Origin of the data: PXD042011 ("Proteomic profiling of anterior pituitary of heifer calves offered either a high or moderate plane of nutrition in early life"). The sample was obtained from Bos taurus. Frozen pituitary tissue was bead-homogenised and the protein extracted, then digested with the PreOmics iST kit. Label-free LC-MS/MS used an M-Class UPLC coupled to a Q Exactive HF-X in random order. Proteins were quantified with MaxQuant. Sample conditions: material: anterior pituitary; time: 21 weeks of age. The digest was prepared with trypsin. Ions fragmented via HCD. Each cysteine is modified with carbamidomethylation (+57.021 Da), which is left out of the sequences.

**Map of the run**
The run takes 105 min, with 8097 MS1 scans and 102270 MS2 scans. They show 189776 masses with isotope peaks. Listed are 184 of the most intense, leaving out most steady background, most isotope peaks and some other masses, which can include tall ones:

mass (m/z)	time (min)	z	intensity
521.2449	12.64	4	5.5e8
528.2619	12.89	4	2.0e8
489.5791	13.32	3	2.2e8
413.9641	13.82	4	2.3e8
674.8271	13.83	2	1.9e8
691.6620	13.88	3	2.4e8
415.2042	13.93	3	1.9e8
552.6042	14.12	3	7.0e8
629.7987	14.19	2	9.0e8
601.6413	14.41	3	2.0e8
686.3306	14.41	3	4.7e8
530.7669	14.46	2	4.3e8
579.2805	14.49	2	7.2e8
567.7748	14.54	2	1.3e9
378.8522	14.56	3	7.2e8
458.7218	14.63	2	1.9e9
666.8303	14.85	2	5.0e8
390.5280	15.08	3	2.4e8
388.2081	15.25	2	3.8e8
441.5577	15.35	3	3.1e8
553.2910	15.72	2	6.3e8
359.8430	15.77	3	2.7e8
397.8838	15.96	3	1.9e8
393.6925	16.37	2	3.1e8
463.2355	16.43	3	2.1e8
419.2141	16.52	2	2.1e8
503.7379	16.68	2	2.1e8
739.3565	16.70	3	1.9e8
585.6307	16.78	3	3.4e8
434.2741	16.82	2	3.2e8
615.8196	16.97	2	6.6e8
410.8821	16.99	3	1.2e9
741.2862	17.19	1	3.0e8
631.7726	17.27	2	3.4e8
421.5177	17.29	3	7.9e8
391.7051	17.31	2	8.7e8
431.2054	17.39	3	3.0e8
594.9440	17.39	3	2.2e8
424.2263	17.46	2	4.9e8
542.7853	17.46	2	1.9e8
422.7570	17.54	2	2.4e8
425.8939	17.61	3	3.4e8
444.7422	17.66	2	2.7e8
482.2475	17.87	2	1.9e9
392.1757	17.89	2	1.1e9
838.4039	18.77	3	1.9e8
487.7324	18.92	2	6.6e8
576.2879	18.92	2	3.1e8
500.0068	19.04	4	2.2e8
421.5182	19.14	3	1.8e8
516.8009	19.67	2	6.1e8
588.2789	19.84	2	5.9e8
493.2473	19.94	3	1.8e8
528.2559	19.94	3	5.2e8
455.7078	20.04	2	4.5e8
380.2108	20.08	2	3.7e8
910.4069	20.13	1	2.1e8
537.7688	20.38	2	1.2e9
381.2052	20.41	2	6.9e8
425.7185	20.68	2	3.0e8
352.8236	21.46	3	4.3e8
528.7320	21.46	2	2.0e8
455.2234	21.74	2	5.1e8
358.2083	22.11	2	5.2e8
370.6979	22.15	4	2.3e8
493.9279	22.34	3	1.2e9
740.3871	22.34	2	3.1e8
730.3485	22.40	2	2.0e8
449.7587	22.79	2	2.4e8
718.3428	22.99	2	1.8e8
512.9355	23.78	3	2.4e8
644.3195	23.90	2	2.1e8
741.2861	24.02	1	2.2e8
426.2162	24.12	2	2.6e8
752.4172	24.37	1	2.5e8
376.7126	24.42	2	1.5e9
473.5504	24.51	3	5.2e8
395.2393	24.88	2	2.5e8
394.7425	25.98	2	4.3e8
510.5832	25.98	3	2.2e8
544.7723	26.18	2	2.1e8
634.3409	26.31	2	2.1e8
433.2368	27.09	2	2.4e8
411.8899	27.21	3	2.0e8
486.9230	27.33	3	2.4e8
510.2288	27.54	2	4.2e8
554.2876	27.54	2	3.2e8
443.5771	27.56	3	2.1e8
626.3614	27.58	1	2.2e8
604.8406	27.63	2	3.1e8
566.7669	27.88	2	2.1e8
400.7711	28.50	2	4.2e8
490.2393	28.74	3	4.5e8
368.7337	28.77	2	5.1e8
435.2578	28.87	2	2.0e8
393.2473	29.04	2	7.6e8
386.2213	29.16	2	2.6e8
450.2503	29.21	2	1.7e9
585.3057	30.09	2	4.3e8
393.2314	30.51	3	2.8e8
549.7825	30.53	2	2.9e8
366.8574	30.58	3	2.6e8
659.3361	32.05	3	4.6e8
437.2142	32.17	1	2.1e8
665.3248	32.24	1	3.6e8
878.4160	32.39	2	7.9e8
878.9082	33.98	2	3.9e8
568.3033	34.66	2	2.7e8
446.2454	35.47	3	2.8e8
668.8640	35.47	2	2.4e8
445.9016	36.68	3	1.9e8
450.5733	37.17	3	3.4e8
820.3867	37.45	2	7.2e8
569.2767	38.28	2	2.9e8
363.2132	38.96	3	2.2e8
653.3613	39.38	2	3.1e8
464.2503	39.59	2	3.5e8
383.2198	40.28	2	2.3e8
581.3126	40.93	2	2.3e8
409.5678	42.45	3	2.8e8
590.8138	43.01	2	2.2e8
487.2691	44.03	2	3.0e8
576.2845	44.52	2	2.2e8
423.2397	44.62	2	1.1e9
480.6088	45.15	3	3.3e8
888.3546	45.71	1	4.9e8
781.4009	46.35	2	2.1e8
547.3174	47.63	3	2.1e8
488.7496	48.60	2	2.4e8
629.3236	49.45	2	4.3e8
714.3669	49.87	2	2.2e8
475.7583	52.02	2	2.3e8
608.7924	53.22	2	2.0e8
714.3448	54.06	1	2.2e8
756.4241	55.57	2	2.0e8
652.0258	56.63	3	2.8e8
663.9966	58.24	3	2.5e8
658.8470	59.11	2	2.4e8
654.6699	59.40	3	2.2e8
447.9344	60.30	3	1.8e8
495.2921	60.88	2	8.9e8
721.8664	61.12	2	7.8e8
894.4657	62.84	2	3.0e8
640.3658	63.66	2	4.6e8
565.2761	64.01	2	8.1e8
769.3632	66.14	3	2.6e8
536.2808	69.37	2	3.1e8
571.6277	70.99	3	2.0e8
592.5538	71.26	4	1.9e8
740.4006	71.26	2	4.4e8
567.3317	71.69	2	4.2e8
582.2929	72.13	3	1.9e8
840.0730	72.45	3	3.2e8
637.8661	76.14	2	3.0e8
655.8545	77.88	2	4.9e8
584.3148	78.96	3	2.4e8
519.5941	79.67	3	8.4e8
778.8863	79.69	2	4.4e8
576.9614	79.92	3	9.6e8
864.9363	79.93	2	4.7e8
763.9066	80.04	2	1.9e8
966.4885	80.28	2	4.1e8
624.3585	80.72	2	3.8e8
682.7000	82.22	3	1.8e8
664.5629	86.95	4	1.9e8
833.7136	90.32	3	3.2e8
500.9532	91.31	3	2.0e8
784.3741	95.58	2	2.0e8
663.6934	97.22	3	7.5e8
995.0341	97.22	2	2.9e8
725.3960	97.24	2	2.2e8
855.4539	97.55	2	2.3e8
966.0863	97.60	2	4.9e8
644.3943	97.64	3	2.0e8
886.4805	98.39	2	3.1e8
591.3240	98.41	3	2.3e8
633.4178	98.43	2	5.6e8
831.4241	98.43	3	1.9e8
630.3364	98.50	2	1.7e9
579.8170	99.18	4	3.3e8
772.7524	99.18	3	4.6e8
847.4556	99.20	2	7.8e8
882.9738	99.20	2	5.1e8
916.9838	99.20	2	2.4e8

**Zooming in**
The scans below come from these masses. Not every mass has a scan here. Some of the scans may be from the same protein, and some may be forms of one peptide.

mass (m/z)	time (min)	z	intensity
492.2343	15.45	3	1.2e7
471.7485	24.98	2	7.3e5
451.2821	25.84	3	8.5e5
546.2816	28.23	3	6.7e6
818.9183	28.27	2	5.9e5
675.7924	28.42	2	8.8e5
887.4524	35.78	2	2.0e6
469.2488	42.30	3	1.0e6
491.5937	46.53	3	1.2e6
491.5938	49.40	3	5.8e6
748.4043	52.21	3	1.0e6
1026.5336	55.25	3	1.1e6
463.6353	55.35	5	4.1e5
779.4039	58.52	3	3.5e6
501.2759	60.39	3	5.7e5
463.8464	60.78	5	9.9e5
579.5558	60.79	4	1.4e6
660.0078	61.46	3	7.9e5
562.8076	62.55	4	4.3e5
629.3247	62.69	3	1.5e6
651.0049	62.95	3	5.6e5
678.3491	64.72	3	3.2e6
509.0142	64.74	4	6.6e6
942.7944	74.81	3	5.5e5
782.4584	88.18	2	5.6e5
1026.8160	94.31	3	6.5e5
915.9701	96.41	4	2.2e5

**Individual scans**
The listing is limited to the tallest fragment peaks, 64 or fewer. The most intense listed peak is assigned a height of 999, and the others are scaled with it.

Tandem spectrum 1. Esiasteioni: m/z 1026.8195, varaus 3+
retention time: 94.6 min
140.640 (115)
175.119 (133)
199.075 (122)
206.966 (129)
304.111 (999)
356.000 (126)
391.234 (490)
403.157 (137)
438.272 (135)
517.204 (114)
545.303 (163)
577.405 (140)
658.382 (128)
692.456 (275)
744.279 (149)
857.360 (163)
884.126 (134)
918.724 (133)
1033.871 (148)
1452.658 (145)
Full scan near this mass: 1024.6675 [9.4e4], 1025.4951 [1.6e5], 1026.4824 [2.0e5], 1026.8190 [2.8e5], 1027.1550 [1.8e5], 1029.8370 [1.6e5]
Possible peptides: no confident match

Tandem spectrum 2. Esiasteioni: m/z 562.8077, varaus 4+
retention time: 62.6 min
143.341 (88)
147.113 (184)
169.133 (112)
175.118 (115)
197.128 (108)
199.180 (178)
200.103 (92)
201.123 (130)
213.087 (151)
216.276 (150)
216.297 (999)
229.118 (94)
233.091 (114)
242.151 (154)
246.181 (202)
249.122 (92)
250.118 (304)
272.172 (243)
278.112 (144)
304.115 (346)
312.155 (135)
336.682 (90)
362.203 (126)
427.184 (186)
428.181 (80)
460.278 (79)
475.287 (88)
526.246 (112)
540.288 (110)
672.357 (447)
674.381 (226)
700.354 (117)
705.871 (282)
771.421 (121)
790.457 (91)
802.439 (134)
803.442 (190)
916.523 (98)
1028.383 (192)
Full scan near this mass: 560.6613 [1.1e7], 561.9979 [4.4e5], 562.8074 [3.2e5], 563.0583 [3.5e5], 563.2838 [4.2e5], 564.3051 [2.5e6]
Possible peptides:
* VPDVDIKGPKVDVDVPDVDVK, very likely, 90%
Identified fragments: 147.113 -> y1+, 169.133 -> a2+, 197.128 -> b2+, 246.181 -> y2+, 312.155 -> b3+, 336.682 -> y6++, 427.184 -> internal-PDVD, 460.278 -> y4+, 526.246 -> b5+, 672.357 -> y6+, 771.421 -> y7+
Likely also present: LQAQLSELQAQLSQK (3+, m/z 562.31): 242.151 -> b2+, 362.203 -> y3+, 475.287 -> y4+, 674.381 -> y6+, 802.439 -> y7+

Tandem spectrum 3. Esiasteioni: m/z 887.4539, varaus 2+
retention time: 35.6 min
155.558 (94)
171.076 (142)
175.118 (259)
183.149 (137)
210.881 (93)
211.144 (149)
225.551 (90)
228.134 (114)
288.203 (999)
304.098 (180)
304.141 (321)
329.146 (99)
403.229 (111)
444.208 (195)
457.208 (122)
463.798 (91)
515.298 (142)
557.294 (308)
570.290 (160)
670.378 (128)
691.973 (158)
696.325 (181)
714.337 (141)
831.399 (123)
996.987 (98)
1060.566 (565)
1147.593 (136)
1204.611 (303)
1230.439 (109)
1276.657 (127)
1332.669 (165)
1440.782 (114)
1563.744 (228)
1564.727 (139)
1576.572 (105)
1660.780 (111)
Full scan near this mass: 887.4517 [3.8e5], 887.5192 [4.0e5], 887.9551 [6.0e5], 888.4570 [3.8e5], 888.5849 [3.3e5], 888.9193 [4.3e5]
Possible peptides:
* LPSGSGAGSPTTASTVDIR, very likely, 90%
Identified fragments: 175.118 -> y1+, 183.149 -> a2+, 211.144 -> b2+, 288.203 -> y2+, 329.146 -> internal-PSGS, 403.229 -> y3+, 570.290 -> b7+, 696.325 -> b9-H2O+, 714.337 -> b9+, 1060.566 -> y10+, 1147.593 -> y11+, 1204.611 -> y12+, 1332.669 -> y14+, 1563.744 -> y17+

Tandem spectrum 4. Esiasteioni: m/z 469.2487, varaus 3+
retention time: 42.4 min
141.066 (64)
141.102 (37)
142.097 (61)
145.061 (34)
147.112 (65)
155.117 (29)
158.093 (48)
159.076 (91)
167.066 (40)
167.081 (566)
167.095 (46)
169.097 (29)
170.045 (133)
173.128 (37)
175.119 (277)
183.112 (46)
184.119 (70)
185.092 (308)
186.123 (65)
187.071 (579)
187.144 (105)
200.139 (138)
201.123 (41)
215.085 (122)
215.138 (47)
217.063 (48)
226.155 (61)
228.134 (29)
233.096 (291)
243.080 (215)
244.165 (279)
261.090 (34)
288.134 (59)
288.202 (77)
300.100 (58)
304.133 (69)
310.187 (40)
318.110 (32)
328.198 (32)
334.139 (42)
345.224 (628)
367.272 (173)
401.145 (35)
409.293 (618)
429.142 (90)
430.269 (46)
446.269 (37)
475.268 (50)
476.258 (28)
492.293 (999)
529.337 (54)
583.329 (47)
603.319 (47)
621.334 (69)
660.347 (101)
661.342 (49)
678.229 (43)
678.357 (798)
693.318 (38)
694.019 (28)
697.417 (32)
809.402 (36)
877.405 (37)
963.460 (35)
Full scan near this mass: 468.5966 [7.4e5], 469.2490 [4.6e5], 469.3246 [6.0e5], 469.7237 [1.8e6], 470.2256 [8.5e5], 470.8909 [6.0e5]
Possible peptides:
* GSLGKGDFDVSVPK, very likely, 90%
Identified fragments: 145.061 -> b2+, 147.112 -> y1+, 226.155 -> y2-H2O+, 244.165 -> y2+, 430.269 -> y4+, 529.337 -> y5+, 877.405 -> b9+

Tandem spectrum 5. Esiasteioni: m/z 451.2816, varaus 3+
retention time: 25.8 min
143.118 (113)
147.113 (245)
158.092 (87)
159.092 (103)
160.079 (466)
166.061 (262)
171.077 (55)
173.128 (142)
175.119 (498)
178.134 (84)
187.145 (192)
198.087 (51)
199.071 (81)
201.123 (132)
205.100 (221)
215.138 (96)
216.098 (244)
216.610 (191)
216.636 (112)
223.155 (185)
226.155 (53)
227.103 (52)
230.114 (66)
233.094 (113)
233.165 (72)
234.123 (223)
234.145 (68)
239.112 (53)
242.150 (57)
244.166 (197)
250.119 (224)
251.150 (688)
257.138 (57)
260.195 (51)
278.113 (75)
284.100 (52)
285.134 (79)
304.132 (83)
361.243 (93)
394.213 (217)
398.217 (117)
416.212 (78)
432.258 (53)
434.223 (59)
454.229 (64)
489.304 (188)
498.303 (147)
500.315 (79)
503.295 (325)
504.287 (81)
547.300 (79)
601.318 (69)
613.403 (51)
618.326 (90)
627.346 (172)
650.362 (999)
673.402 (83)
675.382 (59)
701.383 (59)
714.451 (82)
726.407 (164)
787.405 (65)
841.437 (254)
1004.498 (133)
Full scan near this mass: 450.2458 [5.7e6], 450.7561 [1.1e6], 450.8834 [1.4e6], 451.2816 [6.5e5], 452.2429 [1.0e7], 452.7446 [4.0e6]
Possible peptides:
* IKAPEVTIQKPK, very likely, 90%
Identified fragments: 147.113 -> y1+, 226.155 -> y2-H2O+, 242.150 -> y4-NH3++, 244.166 -> y2+, 500.315 -> y4+, 613.403 -> y5+, 714.451 -> y6+

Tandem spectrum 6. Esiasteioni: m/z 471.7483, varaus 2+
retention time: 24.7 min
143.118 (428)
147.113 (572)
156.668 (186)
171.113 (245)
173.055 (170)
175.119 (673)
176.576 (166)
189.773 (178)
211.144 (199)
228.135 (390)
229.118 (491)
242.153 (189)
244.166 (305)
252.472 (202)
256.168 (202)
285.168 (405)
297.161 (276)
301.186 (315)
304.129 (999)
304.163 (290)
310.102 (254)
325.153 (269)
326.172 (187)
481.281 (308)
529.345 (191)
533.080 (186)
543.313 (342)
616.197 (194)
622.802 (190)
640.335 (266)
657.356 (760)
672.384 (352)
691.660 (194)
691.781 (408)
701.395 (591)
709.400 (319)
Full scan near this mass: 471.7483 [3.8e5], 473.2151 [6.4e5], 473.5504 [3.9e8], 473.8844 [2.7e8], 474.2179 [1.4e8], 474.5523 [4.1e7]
Possible peptides:
* GDINIEGPK, near certain, 99%
Identified fragments: 147.113 -> y1+, 173.055 -> b2+, 244.166 -> y2+, 301.186 -> y3+, 543.313 -> y5+, 640.335 -> y6-NH3+, 657.356 -> y6+

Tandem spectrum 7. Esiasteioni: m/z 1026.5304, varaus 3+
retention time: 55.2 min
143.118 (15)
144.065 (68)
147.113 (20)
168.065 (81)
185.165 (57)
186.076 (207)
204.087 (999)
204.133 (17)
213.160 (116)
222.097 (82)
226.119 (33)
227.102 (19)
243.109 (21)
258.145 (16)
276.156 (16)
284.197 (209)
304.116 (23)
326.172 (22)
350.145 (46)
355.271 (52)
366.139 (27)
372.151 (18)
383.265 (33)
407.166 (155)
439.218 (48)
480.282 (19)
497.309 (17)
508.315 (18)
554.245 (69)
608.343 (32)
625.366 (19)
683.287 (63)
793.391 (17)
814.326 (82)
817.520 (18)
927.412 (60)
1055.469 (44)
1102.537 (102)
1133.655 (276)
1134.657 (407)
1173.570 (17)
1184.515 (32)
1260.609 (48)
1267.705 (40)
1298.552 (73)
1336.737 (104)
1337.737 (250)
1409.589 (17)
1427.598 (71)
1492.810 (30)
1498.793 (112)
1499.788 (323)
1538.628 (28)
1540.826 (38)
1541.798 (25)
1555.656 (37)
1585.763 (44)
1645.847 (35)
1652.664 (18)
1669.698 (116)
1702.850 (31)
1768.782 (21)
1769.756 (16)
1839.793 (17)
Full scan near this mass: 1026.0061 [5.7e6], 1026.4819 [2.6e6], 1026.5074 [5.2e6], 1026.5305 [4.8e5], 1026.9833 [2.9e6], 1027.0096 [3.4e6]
Possible peptides:
* GGKPGLTVAGSIQTPQPEVSAPSANTEGLEGK, toss-up, 60%
Identified fragments: 147.113 -> y1+, 204.133 -> y2+, 226.119 -> b3-NH3+, 793.391 -> y16++, 1102.537 -> y11+, 1173.570 -> y12+, 1260.609 -> y13+, 1267.705 -> b14+, 1492.810 -> b16+, 1585.763 -> y16+
Likely also present: VLAVNQENEQLMEDYEK (2+, m/z 1026.48): 213.160 -> b2+, 276.156 -> y2+, 284.197 -> b3+, 383.265 -> b4+, 439.218 -> y3+, 497.309 -> b5+, 554.245 -> y4+, 625.366 -> b6+, 683.287 -> y5+, 814.326 -> y6+, 927.412 -> y7+, 1055.469 -> y8+, 1184.515 -> y9+, 1298.552 -> y10+, 1427.598 -> y11+, 1555.656 -> y12+, 1669.698 -> y13+, 1839.793 -> y15+

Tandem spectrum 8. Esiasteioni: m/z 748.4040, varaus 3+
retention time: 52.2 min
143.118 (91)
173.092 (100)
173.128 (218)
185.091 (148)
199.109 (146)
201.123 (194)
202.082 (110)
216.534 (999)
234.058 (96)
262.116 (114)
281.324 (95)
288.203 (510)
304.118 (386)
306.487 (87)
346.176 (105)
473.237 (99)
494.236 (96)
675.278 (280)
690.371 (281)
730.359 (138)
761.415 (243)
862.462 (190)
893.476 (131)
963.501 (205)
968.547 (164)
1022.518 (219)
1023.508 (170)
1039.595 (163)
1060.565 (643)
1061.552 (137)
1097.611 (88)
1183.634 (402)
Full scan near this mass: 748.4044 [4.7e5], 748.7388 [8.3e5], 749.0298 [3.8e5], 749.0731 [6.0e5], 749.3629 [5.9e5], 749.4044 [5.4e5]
Compared with scan 3, the neutral mass is about 469.30 Da heavier. The peaks in common include that scan's y2+ and y10+. Moved by the same mass: scan 3's b7+ to 1039.595 (b11+ here), b9+ to 1183.634 (b13+ here).
Possible peptides:
* TVIRLPSGSGAGSPTTASTVDIR, very likely, 90%
Identified fragments: 173.092 -> internal-TA, 173.128 -> a2+, 185.091 -> internal-PS, 199.109 -> internal-PT, 201.123 -> b2+, 202.082 -> internal-GSG, 288.203 -> y2+, 690.371 -> y6+, 730.359 -> y16-NH3++, 761.415 -> y7+, 862.462 -> y8+, 963.501 -> y9+, 968.547 -> b10+, 1039.595 -> b11+, 1060.565 -> y10+, 1183.634 -> b13+

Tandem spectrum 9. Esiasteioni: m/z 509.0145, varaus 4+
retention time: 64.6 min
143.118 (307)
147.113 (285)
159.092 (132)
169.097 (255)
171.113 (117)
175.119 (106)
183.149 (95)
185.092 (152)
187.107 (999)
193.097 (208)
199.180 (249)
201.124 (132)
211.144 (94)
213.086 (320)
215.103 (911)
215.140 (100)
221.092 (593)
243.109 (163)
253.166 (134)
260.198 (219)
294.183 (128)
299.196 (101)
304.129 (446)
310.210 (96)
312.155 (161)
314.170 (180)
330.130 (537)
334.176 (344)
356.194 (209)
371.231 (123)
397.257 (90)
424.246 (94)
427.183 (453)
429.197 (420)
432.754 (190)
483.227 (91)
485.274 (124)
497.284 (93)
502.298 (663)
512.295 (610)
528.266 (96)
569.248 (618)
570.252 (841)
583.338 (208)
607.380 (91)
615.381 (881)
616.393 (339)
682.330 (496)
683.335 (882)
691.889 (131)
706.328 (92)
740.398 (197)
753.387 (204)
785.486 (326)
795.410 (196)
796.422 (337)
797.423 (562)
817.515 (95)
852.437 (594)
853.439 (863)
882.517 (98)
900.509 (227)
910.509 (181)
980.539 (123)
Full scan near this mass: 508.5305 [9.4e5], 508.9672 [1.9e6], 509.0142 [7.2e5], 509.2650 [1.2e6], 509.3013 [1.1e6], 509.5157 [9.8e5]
Possible peptides:
* VDVDVPDVDVKGPDWHLK, near certain, 99%
Identified fragments: 147.113 -> y1+, 159.092 -> immonium W, 187.107 -> a2+, 215.103 -> b2+, 260.198 -> y2+, 312.155 -> internal-DVP, 314.170 -> b3+, 330.130 -> internal-DVD, 397.257 -> y3+, 427.183 -> internal-DVPD, 429.197 -> b4+, 528.266 -> b5+, 583.338 -> y4+, 753.387 -> y13++, 795.410 -> y6+, 852.437 -> y7+, 980.539 -> y8+
Likely also present: LRQNLDGLLNQLK (3+, m/z 508.97): 502.298 -> y4+, 512.295 -> b4+, 615.381 -> y5+, 785.486 -> y7+, 797.423 -> b7+, 900.509 -> y8+, 910.509 -> b8+

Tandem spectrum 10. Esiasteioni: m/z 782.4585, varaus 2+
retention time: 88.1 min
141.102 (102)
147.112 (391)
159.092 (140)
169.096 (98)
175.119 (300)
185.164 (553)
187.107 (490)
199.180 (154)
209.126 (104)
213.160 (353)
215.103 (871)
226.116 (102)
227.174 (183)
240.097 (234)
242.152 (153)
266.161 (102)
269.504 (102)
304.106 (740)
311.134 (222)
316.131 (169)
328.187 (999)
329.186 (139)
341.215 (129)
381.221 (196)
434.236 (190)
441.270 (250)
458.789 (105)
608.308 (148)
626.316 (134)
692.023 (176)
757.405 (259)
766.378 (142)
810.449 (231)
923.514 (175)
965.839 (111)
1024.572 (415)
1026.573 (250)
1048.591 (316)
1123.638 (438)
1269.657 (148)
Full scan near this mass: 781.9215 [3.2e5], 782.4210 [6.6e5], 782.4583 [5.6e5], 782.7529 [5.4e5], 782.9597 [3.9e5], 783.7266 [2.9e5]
Possible peptides:
* DVLLVTLNHLDAIK, near certain, 99%
Identified fragments: 147.112 -> y1+, 185.164 -> internal-VL-CO, 187.107 -> a2+, 199.180 -> internal-LL-CO, 213.160 -> internal-VL, 215.103 -> b2+, 227.174 -> internal-LL, 328.187 -> b3+, 441.270 -> b4+, 810.449 -> y7+, 923.514 -> y8+, 1024.572 -> y9+, 1123.638 -> y10+

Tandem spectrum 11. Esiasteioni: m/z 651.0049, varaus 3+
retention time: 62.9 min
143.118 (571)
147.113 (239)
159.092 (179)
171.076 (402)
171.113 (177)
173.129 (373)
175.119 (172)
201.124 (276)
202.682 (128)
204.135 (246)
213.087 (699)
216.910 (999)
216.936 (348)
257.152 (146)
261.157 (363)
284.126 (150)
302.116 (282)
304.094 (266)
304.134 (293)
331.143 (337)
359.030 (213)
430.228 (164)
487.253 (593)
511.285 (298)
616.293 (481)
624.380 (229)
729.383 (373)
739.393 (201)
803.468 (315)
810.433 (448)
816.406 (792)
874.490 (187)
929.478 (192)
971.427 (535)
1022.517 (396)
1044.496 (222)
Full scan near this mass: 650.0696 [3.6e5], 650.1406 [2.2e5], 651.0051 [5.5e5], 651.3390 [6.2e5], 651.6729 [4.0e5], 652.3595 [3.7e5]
Possible peptides:
* GPKLDIDAPDISIEGPEGK, near certain, 99%
Identified fragments: 147.113 -> y1+, 204.135 -> y2+, 284.126 -> internal-DAP, 430.228 -> y4+, 487.253 -> y5+, 511.285 -> b5+, 616.293 -> y6+, 624.380 -> b6+, 729.383 -> y7+, 739.393 -> b7+, 810.433 -> b8+, 816.406 -> y8+, 929.478 -> y9+, 1022.517 -> b10+

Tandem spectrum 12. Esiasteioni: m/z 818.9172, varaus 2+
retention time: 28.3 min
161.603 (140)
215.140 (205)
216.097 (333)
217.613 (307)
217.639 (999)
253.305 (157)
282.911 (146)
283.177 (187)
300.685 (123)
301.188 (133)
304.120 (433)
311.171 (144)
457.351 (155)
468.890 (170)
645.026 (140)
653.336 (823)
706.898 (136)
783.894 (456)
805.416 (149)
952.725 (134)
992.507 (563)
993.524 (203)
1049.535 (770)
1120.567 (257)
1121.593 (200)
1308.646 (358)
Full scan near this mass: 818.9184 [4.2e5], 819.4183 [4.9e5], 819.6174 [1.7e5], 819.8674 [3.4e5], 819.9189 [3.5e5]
Possible peptides:
* AGSISTAGPELPGAGHSK, very likely, 90%
Identified fragments: 216.097 -> b3+, 311.171 -> b4-H2O+, 653.336 -> y7+, 992.507 -> y10+, 1049.535 -> y11+, 1120.567 -> y12+, 1308.646 -> y14+

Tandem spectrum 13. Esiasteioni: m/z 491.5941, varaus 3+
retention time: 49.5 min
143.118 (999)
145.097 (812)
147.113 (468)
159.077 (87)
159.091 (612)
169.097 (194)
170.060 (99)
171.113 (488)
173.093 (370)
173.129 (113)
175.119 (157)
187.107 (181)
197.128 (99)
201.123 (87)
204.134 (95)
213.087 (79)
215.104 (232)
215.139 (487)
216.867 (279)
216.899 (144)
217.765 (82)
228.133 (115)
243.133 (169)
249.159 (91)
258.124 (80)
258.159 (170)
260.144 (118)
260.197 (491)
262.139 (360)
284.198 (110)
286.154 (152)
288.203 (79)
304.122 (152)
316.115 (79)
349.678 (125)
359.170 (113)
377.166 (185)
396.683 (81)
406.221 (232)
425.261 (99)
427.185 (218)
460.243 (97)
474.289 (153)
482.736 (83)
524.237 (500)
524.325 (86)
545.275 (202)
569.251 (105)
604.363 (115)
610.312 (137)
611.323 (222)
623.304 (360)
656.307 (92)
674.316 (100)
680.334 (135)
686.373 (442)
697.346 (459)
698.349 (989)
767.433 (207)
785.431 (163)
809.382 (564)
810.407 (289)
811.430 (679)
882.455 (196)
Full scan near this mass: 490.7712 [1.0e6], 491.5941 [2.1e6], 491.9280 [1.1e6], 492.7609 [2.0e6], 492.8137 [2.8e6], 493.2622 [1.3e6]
Possible peptides:
* IEGEMKVPDVDIK, near certain, 99%
Identified fragments: 147.113 -> y1+, 215.139 -> a2+, 243.133 -> b2+, 260.197 -> y2+, 286.154 -> y5-H2O++, 474.289 -> y4+, 680.334 -> y12++, 686.373 -> y6+, 767.433 -> y7-H2O+, 785.431 -> y7+

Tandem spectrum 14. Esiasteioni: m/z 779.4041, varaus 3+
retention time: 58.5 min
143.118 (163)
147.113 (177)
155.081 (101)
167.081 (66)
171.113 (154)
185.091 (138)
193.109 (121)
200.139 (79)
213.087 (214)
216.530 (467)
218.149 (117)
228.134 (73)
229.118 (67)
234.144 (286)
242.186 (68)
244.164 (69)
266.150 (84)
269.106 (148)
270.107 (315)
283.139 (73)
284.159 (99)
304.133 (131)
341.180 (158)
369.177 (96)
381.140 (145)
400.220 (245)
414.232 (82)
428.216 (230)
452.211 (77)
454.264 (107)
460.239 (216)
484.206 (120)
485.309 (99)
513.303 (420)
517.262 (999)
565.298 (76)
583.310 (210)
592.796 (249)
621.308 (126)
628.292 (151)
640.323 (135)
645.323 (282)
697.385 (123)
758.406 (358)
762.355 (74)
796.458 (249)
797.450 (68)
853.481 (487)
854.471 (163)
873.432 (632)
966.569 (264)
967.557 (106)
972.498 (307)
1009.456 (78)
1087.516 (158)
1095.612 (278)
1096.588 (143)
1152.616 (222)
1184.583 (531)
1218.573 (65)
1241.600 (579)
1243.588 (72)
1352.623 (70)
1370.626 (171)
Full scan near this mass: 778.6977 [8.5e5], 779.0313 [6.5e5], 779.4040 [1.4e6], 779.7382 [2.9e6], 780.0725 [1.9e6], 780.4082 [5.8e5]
Possible peptides:
* IKGDVPSVGLEGPDVDLQGPESK, near certain, 99%
Identified fragments: 143.118 -> internal-GL-CO, 147.113 -> y1+, 155.081 -> internal-GP, 167.081 -> internal-PS-H2O, 171.113 -> internal-GL, 185.091 -> internal-PS, 213.087 -> internal-PD, 229.118 -> internal-DL, 234.144 -> y2+, 242.186 -> b2+, 266.150 -> internal-VPS-H2O, 270.107 -> internal-GPD, 283.139 -> internal-QGP, 284.159 -> internal-VPS, 341.180 -> internal-PSVG, 369.177 -> internal-GDVP, 400.220 -> internal-KGDV, 414.232 -> b4+, 428.216 -> y8-H2O++, 454.264 -> internal-PSVGL, 460.239 -> y4+, 485.309 -> a5+, 513.303 -> b5+, 517.262 -> y5+, 583.310 -> internal-PSVGLE, 592.796 -> y11++, 621.308 -> y12++, 628.292 -> y6-NH3+, 645.323 -> y6+, 697.385 -> b7+, 758.406 -> y7+, 762.355 -> y15-NH3++, 796.458 -> b8+, 853.481 -> b9+, 873.432 -> y8+, 966.569 -> b10+, 972.498 -> y9+, 1087.516 -> y10+, 1095.612 -> b11+, 1152.616 -> b12+, 1184.583 -> y11+, 1241.600 -> y12+, 1352.623 -> y13-H2O+, 1370.626 -> y13+

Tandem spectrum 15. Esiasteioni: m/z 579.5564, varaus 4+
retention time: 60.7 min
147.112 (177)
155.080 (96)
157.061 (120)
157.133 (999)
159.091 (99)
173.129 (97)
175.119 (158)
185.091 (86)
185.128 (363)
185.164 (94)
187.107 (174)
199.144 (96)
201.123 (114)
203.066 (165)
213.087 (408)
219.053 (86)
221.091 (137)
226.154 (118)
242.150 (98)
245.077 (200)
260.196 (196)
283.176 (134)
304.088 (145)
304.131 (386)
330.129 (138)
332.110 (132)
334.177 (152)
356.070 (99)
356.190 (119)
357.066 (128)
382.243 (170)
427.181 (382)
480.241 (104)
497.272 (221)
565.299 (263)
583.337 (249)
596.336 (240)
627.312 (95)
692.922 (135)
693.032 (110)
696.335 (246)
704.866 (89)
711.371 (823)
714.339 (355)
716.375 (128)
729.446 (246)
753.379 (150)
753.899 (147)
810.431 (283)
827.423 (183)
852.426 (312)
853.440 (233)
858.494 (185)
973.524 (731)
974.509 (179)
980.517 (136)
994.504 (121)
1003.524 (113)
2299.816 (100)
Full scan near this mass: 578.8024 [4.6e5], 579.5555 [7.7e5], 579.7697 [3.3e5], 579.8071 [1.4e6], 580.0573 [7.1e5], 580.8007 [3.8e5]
Compared with scan 9, this peptide measures about 282.17 Da heavier. The peaks in common include scan 9's y1+, y2+, y4+, y7+, y8+ and y13++. Moved by the same mass: scan 9's b2+ to 497.272 (b5+ here), b3+ to 596.336 (b6+ here), b4+ to 711.371 (b7+ here), b5+ to 810.431 (b8+ here).
Possible peptides:
* GPKVDVDVPDVDVKGPDWHLK, near certain, 99%
Identified fragments: 147.112 -> y1+, 155.080 -> b2+, 159.091 -> immonium W, 260.196 -> y2+, 283.176 -> b3+, 330.129 -> internal-DVD, 356.190 -> b7++, 382.243 -> b4+, 427.181 -> internal-DVPD, 480.241 -> b5-NH3+, 497.272 -> b5+, 565.299 -> y20++++, 583.337 -> y4+, 596.336 -> b6+, 704.866 -> y12++, 711.371 -> b7+, 753.379 -> y13++, 810.431 -> b8+, 852.426 -> y7+, 980.517 -> y8+
Likely also present: SDEISFADFK (2+, m/z 579.77): 203.066 -> b2+, 332.110 -> b3+, 627.312 -> y5+, 714.339 -> y6+, 827.423 -> y7+

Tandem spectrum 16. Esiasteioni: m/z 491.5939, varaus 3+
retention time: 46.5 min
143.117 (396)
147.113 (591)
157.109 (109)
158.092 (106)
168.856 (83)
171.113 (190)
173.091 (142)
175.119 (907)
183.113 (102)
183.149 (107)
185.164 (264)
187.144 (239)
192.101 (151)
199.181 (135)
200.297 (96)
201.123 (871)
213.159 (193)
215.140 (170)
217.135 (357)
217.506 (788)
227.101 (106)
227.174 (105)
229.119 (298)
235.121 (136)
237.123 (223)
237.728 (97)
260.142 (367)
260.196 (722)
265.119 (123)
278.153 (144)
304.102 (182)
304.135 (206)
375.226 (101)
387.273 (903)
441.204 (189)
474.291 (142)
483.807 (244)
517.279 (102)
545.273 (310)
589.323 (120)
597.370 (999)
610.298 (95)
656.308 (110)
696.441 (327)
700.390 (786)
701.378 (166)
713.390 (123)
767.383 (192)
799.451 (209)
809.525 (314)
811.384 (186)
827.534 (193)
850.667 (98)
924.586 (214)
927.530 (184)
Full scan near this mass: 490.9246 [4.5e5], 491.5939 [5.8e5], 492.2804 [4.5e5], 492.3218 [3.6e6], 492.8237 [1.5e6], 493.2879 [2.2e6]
Possible peptides:
* VEGEMKVPEVDIK, near certain, 99%
Identified fragments: 147.113 -> y1+, 201.123 -> a2+, 229.119 -> b2+, 260.196 -> y2+, 375.226 -> y3+, 474.291 -> y4+, 656.308 -> b6-H2O+, 700.390 -> y6+, 799.451 -> y7+

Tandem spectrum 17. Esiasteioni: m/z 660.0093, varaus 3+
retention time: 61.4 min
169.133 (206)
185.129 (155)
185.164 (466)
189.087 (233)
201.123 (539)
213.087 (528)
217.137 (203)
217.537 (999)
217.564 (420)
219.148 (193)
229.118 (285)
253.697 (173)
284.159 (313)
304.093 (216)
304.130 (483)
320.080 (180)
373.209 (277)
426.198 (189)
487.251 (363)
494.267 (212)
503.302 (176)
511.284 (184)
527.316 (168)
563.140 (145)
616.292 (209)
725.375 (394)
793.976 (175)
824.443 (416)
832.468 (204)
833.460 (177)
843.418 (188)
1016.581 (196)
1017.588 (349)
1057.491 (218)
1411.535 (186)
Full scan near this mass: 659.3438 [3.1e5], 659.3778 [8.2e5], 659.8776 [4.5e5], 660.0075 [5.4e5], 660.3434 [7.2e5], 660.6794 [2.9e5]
Possible peptides:
* GPKVDIDVPDVNIEGPDAK, very likely, 90%
Identified fragments: 201.123 -> y2-NH3+, 426.198 -> internal-PDVN, 487.251 -> y5+, 616.292 -> y6+, 725.375 -> b7+, 824.443 -> b8+, 843.418 -> y8+

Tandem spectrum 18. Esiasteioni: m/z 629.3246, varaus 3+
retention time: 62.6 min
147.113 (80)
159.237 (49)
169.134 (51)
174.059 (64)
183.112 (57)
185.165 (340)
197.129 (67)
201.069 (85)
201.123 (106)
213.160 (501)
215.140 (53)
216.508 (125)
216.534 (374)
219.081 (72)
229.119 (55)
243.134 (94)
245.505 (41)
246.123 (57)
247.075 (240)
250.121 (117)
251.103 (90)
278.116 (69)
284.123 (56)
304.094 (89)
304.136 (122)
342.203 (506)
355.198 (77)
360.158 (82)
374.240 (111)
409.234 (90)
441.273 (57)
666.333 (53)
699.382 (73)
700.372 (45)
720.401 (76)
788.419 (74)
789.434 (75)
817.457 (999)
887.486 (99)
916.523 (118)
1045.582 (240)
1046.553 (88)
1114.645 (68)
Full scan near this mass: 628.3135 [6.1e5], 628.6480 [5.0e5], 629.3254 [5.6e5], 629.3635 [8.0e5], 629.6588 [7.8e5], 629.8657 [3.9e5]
Possible peptides:
* MDIEGPEVKVEGLDGGLK, very likely, 90%
Identified fragments: 147.113 -> y1+, 219.081 -> a2+, 247.075 -> b2+, 360.158 -> b3+, 374.240 -> y4+, 699.382 -> y14++, 788.419 -> y8+, 887.486 -> y9+, 1114.645 -> y11+

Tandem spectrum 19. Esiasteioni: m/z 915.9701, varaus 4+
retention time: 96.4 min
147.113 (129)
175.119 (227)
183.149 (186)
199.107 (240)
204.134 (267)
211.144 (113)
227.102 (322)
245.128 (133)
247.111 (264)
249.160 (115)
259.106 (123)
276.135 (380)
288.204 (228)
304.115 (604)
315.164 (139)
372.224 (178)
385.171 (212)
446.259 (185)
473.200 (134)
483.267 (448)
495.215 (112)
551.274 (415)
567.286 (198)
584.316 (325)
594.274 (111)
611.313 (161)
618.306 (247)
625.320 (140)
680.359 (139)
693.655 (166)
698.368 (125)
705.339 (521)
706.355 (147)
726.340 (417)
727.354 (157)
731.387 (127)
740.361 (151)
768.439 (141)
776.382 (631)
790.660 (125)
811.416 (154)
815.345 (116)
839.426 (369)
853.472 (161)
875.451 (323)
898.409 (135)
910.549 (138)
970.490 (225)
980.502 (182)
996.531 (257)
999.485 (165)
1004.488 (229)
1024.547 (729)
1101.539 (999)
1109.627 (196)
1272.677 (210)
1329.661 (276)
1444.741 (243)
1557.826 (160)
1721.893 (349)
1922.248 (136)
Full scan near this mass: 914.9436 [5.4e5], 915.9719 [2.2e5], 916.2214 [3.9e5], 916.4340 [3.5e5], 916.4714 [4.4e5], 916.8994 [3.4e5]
Possible peptides:
* GDRPGIDVTLPTGEVTLPGVSGNVDLPEVASGDLEGK, very likely, 90%
Identified fragments: 147.113 -> y1+, 204.134 -> y2+, 315.164 -> y3-H2O+, 385.171 -> internal-PTGE, 446.259 -> y4+, 551.274 -> y11++, 618.306 -> y6+, 705.339 -> y7+, 706.355 -> y14-NH3++, 776.382 -> y8+, 875.451 -> y9+, 970.490 -> y20++, 1004.488 -> y10+, 1024.547 -> b10+, 1101.539 -> y11+, 1329.661 -> y13+, 1721.893 -> b17+

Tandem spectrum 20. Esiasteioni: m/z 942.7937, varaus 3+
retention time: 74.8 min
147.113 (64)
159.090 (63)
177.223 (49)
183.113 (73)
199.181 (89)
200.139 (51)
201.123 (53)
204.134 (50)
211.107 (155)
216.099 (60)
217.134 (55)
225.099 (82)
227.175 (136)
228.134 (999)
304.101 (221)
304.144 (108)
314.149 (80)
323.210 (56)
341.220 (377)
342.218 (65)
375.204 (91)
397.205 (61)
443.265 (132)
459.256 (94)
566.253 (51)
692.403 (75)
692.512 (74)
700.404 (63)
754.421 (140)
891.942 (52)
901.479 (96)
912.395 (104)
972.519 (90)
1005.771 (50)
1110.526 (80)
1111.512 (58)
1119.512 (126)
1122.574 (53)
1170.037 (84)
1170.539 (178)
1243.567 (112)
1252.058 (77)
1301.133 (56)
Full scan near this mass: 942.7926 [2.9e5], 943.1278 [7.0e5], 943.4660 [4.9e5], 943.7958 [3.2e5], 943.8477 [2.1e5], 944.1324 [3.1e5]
Possible peptides:
* LNLFTTDEEEEQAALTRPEELSYK, very likely, 90%
Identified fragments: 147.113 -> y1+, 183.113 -> internal-LS-H2O, 200.139 -> a2+, 201.123 -> internal-LS, 211.107 -> b2-NH3+, 228.134 -> b2+, 323.210 -> b3-H2O+, 341.220 -> b3+, 397.205 -> y3+, 1110.526 -> y19-H2O++, 1119.512 -> y19++, 1122.574 -> y9+, 1170.037 -> y20++, 1170.539 -> y20++ 13C, 1243.567 -> y21++

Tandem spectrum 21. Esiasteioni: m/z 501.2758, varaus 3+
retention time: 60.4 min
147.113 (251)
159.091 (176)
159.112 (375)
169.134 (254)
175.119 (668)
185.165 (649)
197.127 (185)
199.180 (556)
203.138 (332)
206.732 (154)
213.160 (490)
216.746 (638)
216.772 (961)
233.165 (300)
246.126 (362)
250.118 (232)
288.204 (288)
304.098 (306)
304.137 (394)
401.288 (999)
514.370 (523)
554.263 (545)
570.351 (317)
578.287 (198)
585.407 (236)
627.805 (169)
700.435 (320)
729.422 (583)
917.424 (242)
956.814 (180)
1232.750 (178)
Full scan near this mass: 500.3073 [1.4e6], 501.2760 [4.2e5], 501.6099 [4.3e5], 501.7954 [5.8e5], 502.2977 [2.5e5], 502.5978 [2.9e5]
Possible peptides:
* GQRPDFTDAIILR, near certain, 99%
Identified fragments: 175.119 -> y1+, 288.204 -> y2+, 401.288 -> y3+, 514.370 -> y4+, 554.263 -> b5+, 585.407 -> y5+, 700.435 -> y6+, 917.424 -> b8+

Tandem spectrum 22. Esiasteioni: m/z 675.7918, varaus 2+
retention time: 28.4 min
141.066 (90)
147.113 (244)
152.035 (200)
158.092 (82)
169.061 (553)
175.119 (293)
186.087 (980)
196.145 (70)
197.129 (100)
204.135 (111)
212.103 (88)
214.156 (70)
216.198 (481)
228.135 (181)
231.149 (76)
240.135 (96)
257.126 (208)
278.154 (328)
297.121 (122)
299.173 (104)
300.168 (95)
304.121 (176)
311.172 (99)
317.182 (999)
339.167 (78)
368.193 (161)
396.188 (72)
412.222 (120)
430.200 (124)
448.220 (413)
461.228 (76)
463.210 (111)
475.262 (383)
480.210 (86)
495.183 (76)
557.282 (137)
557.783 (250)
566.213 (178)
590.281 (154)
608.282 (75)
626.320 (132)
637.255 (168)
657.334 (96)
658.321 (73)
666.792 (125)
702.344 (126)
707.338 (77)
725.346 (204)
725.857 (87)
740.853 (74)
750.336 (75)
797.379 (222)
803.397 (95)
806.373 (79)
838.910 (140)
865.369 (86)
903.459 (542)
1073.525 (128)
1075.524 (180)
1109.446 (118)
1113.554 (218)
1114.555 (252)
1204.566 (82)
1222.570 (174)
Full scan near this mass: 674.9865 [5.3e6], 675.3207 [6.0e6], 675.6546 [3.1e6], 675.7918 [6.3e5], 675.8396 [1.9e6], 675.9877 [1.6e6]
Possible peptides:
* QLDEDLAACCR, very likely, 90%
Identified fragments: 158.092 -> y1-NH3+, 175.119 -> y1+, 214.156 -> a2+, 339.167 -> b3-H2O+, 495.183 -> y3+, 566.213 -> y4+, 637.255 -> y5+, 666.792 -> parent-H2O++, 750.336 -> y6+, 865.369 -> y7+, 1109.446 -> y9+

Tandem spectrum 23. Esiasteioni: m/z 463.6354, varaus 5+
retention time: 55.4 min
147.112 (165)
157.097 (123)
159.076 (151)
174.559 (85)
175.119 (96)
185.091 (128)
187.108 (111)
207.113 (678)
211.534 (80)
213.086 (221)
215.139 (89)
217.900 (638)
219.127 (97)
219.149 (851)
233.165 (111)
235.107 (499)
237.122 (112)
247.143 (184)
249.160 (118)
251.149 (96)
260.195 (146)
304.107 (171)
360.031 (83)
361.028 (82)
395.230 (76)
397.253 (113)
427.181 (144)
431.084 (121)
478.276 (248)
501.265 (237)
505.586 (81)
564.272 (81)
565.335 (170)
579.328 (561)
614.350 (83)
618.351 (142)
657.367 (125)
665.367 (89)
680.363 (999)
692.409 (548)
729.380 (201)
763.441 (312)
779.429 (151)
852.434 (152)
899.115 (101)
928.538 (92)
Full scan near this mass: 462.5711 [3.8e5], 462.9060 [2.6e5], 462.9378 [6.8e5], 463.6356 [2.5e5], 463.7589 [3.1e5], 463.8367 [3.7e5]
Possible peptides:
* SAKVDIDAPDVDVHGPDWHLK, very likely, 90%
Identified fragments: 147.112 -> y1+, 159.076 -> b2+, 260.195 -> y2+, 397.253 -> y3+, 427.181 -> internal-PDVD, 501.265 -> b5+, 505.586 -> y13+++, 614.350 -> b6+, 680.363 -> y5-H2O+, 729.380 -> b7+, 852.434 -> y7+

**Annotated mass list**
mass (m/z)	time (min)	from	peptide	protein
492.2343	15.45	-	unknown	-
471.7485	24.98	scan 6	GDINIEGPK	AHNAK
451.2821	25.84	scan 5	IKAPEVTIQKPK	AHNAK
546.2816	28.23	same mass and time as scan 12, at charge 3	AGSISTAGPELPGAGHSK	AHNAK
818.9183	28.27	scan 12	AGSISTAGPELPGAGHSK	AHNAK
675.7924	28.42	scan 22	QLDEDLAACCR	CNP
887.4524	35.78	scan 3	LPSGSGAGSPTTASTVDIR	AHNAK
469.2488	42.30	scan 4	GSLGKGDFDVSVPK	AHNAK
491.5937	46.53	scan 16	VEGEMKVPEVDIK	AHNAK
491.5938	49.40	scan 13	IEGEMKVPDVDIK	AHNAK
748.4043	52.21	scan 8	TVIRLPSGSGAGSPTTASTVDIR	AHNAK
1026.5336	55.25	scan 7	GGKPGLTVAGSIQTPQPEVSAPSANTEGLEGK (uncertain)	AHNAK, if the peptide is right
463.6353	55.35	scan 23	SAKVDIDAPDVDVHGPDWHLK	AHNAK
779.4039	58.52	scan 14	IKGDVPSVGLEGPDVDLQGPESK	AHNAK
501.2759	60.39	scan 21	GQRPDFTDAIILR	DRG2
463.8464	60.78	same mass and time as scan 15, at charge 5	GPKVDVDVPDVDVKGPDWHLK	AHNAK
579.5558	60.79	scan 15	GPKVDVDVPDVDVKGPDWHLK	AHNAK
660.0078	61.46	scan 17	GPKVDIDVPDVNIEGPDAK	AHNAK
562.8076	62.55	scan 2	VPDVDIKGPKVDVDVPDVDVK	AHNAK
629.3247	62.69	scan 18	MDIEGPEVKVEGLDGGLK	AHNAK
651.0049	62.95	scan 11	GPKLDIDAPDISIEGPEGK	AHNAK
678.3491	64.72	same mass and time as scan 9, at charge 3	VDVDVPDVDVKGPDWHLK	AHNAK
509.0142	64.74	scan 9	VDVDVPDVDVKGPDWHLK	AHNAK
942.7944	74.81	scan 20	LNLFTTDEEEEQAALTRPEELSYK	OSCP1
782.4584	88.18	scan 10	DVLLVTLNHLDAIK	OSCP1
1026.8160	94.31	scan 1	unknown	-
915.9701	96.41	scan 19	GDRPGIDVTLPTGEVTLPGVSGNVDLPEVASGDLEGK	AHNAK

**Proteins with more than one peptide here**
- Scans 2, 3, 4, 5, 6, 8, 9, 11, 12, 13, 14, 15, 16, 17, 18, 19 and 23: 17 peptides of AHNAK nucleoprotein (AHNAK, A0A3Q1NE82). These scans cover residues 205-245, 448-484, 490-501, 858-878, 1222-1255, 2912-2924, 2979-2997, 3297-3323, 4165-4183, 4602-4615 and 4952-4974 of its 5640 residues. Scan 7 may belong here too.
- Scans 10 and 20: 2 peptides of Protein OSCP1 (OSCP1, Q29S00). These scans cover residues 110-123 and 310-333 of its 379 residues.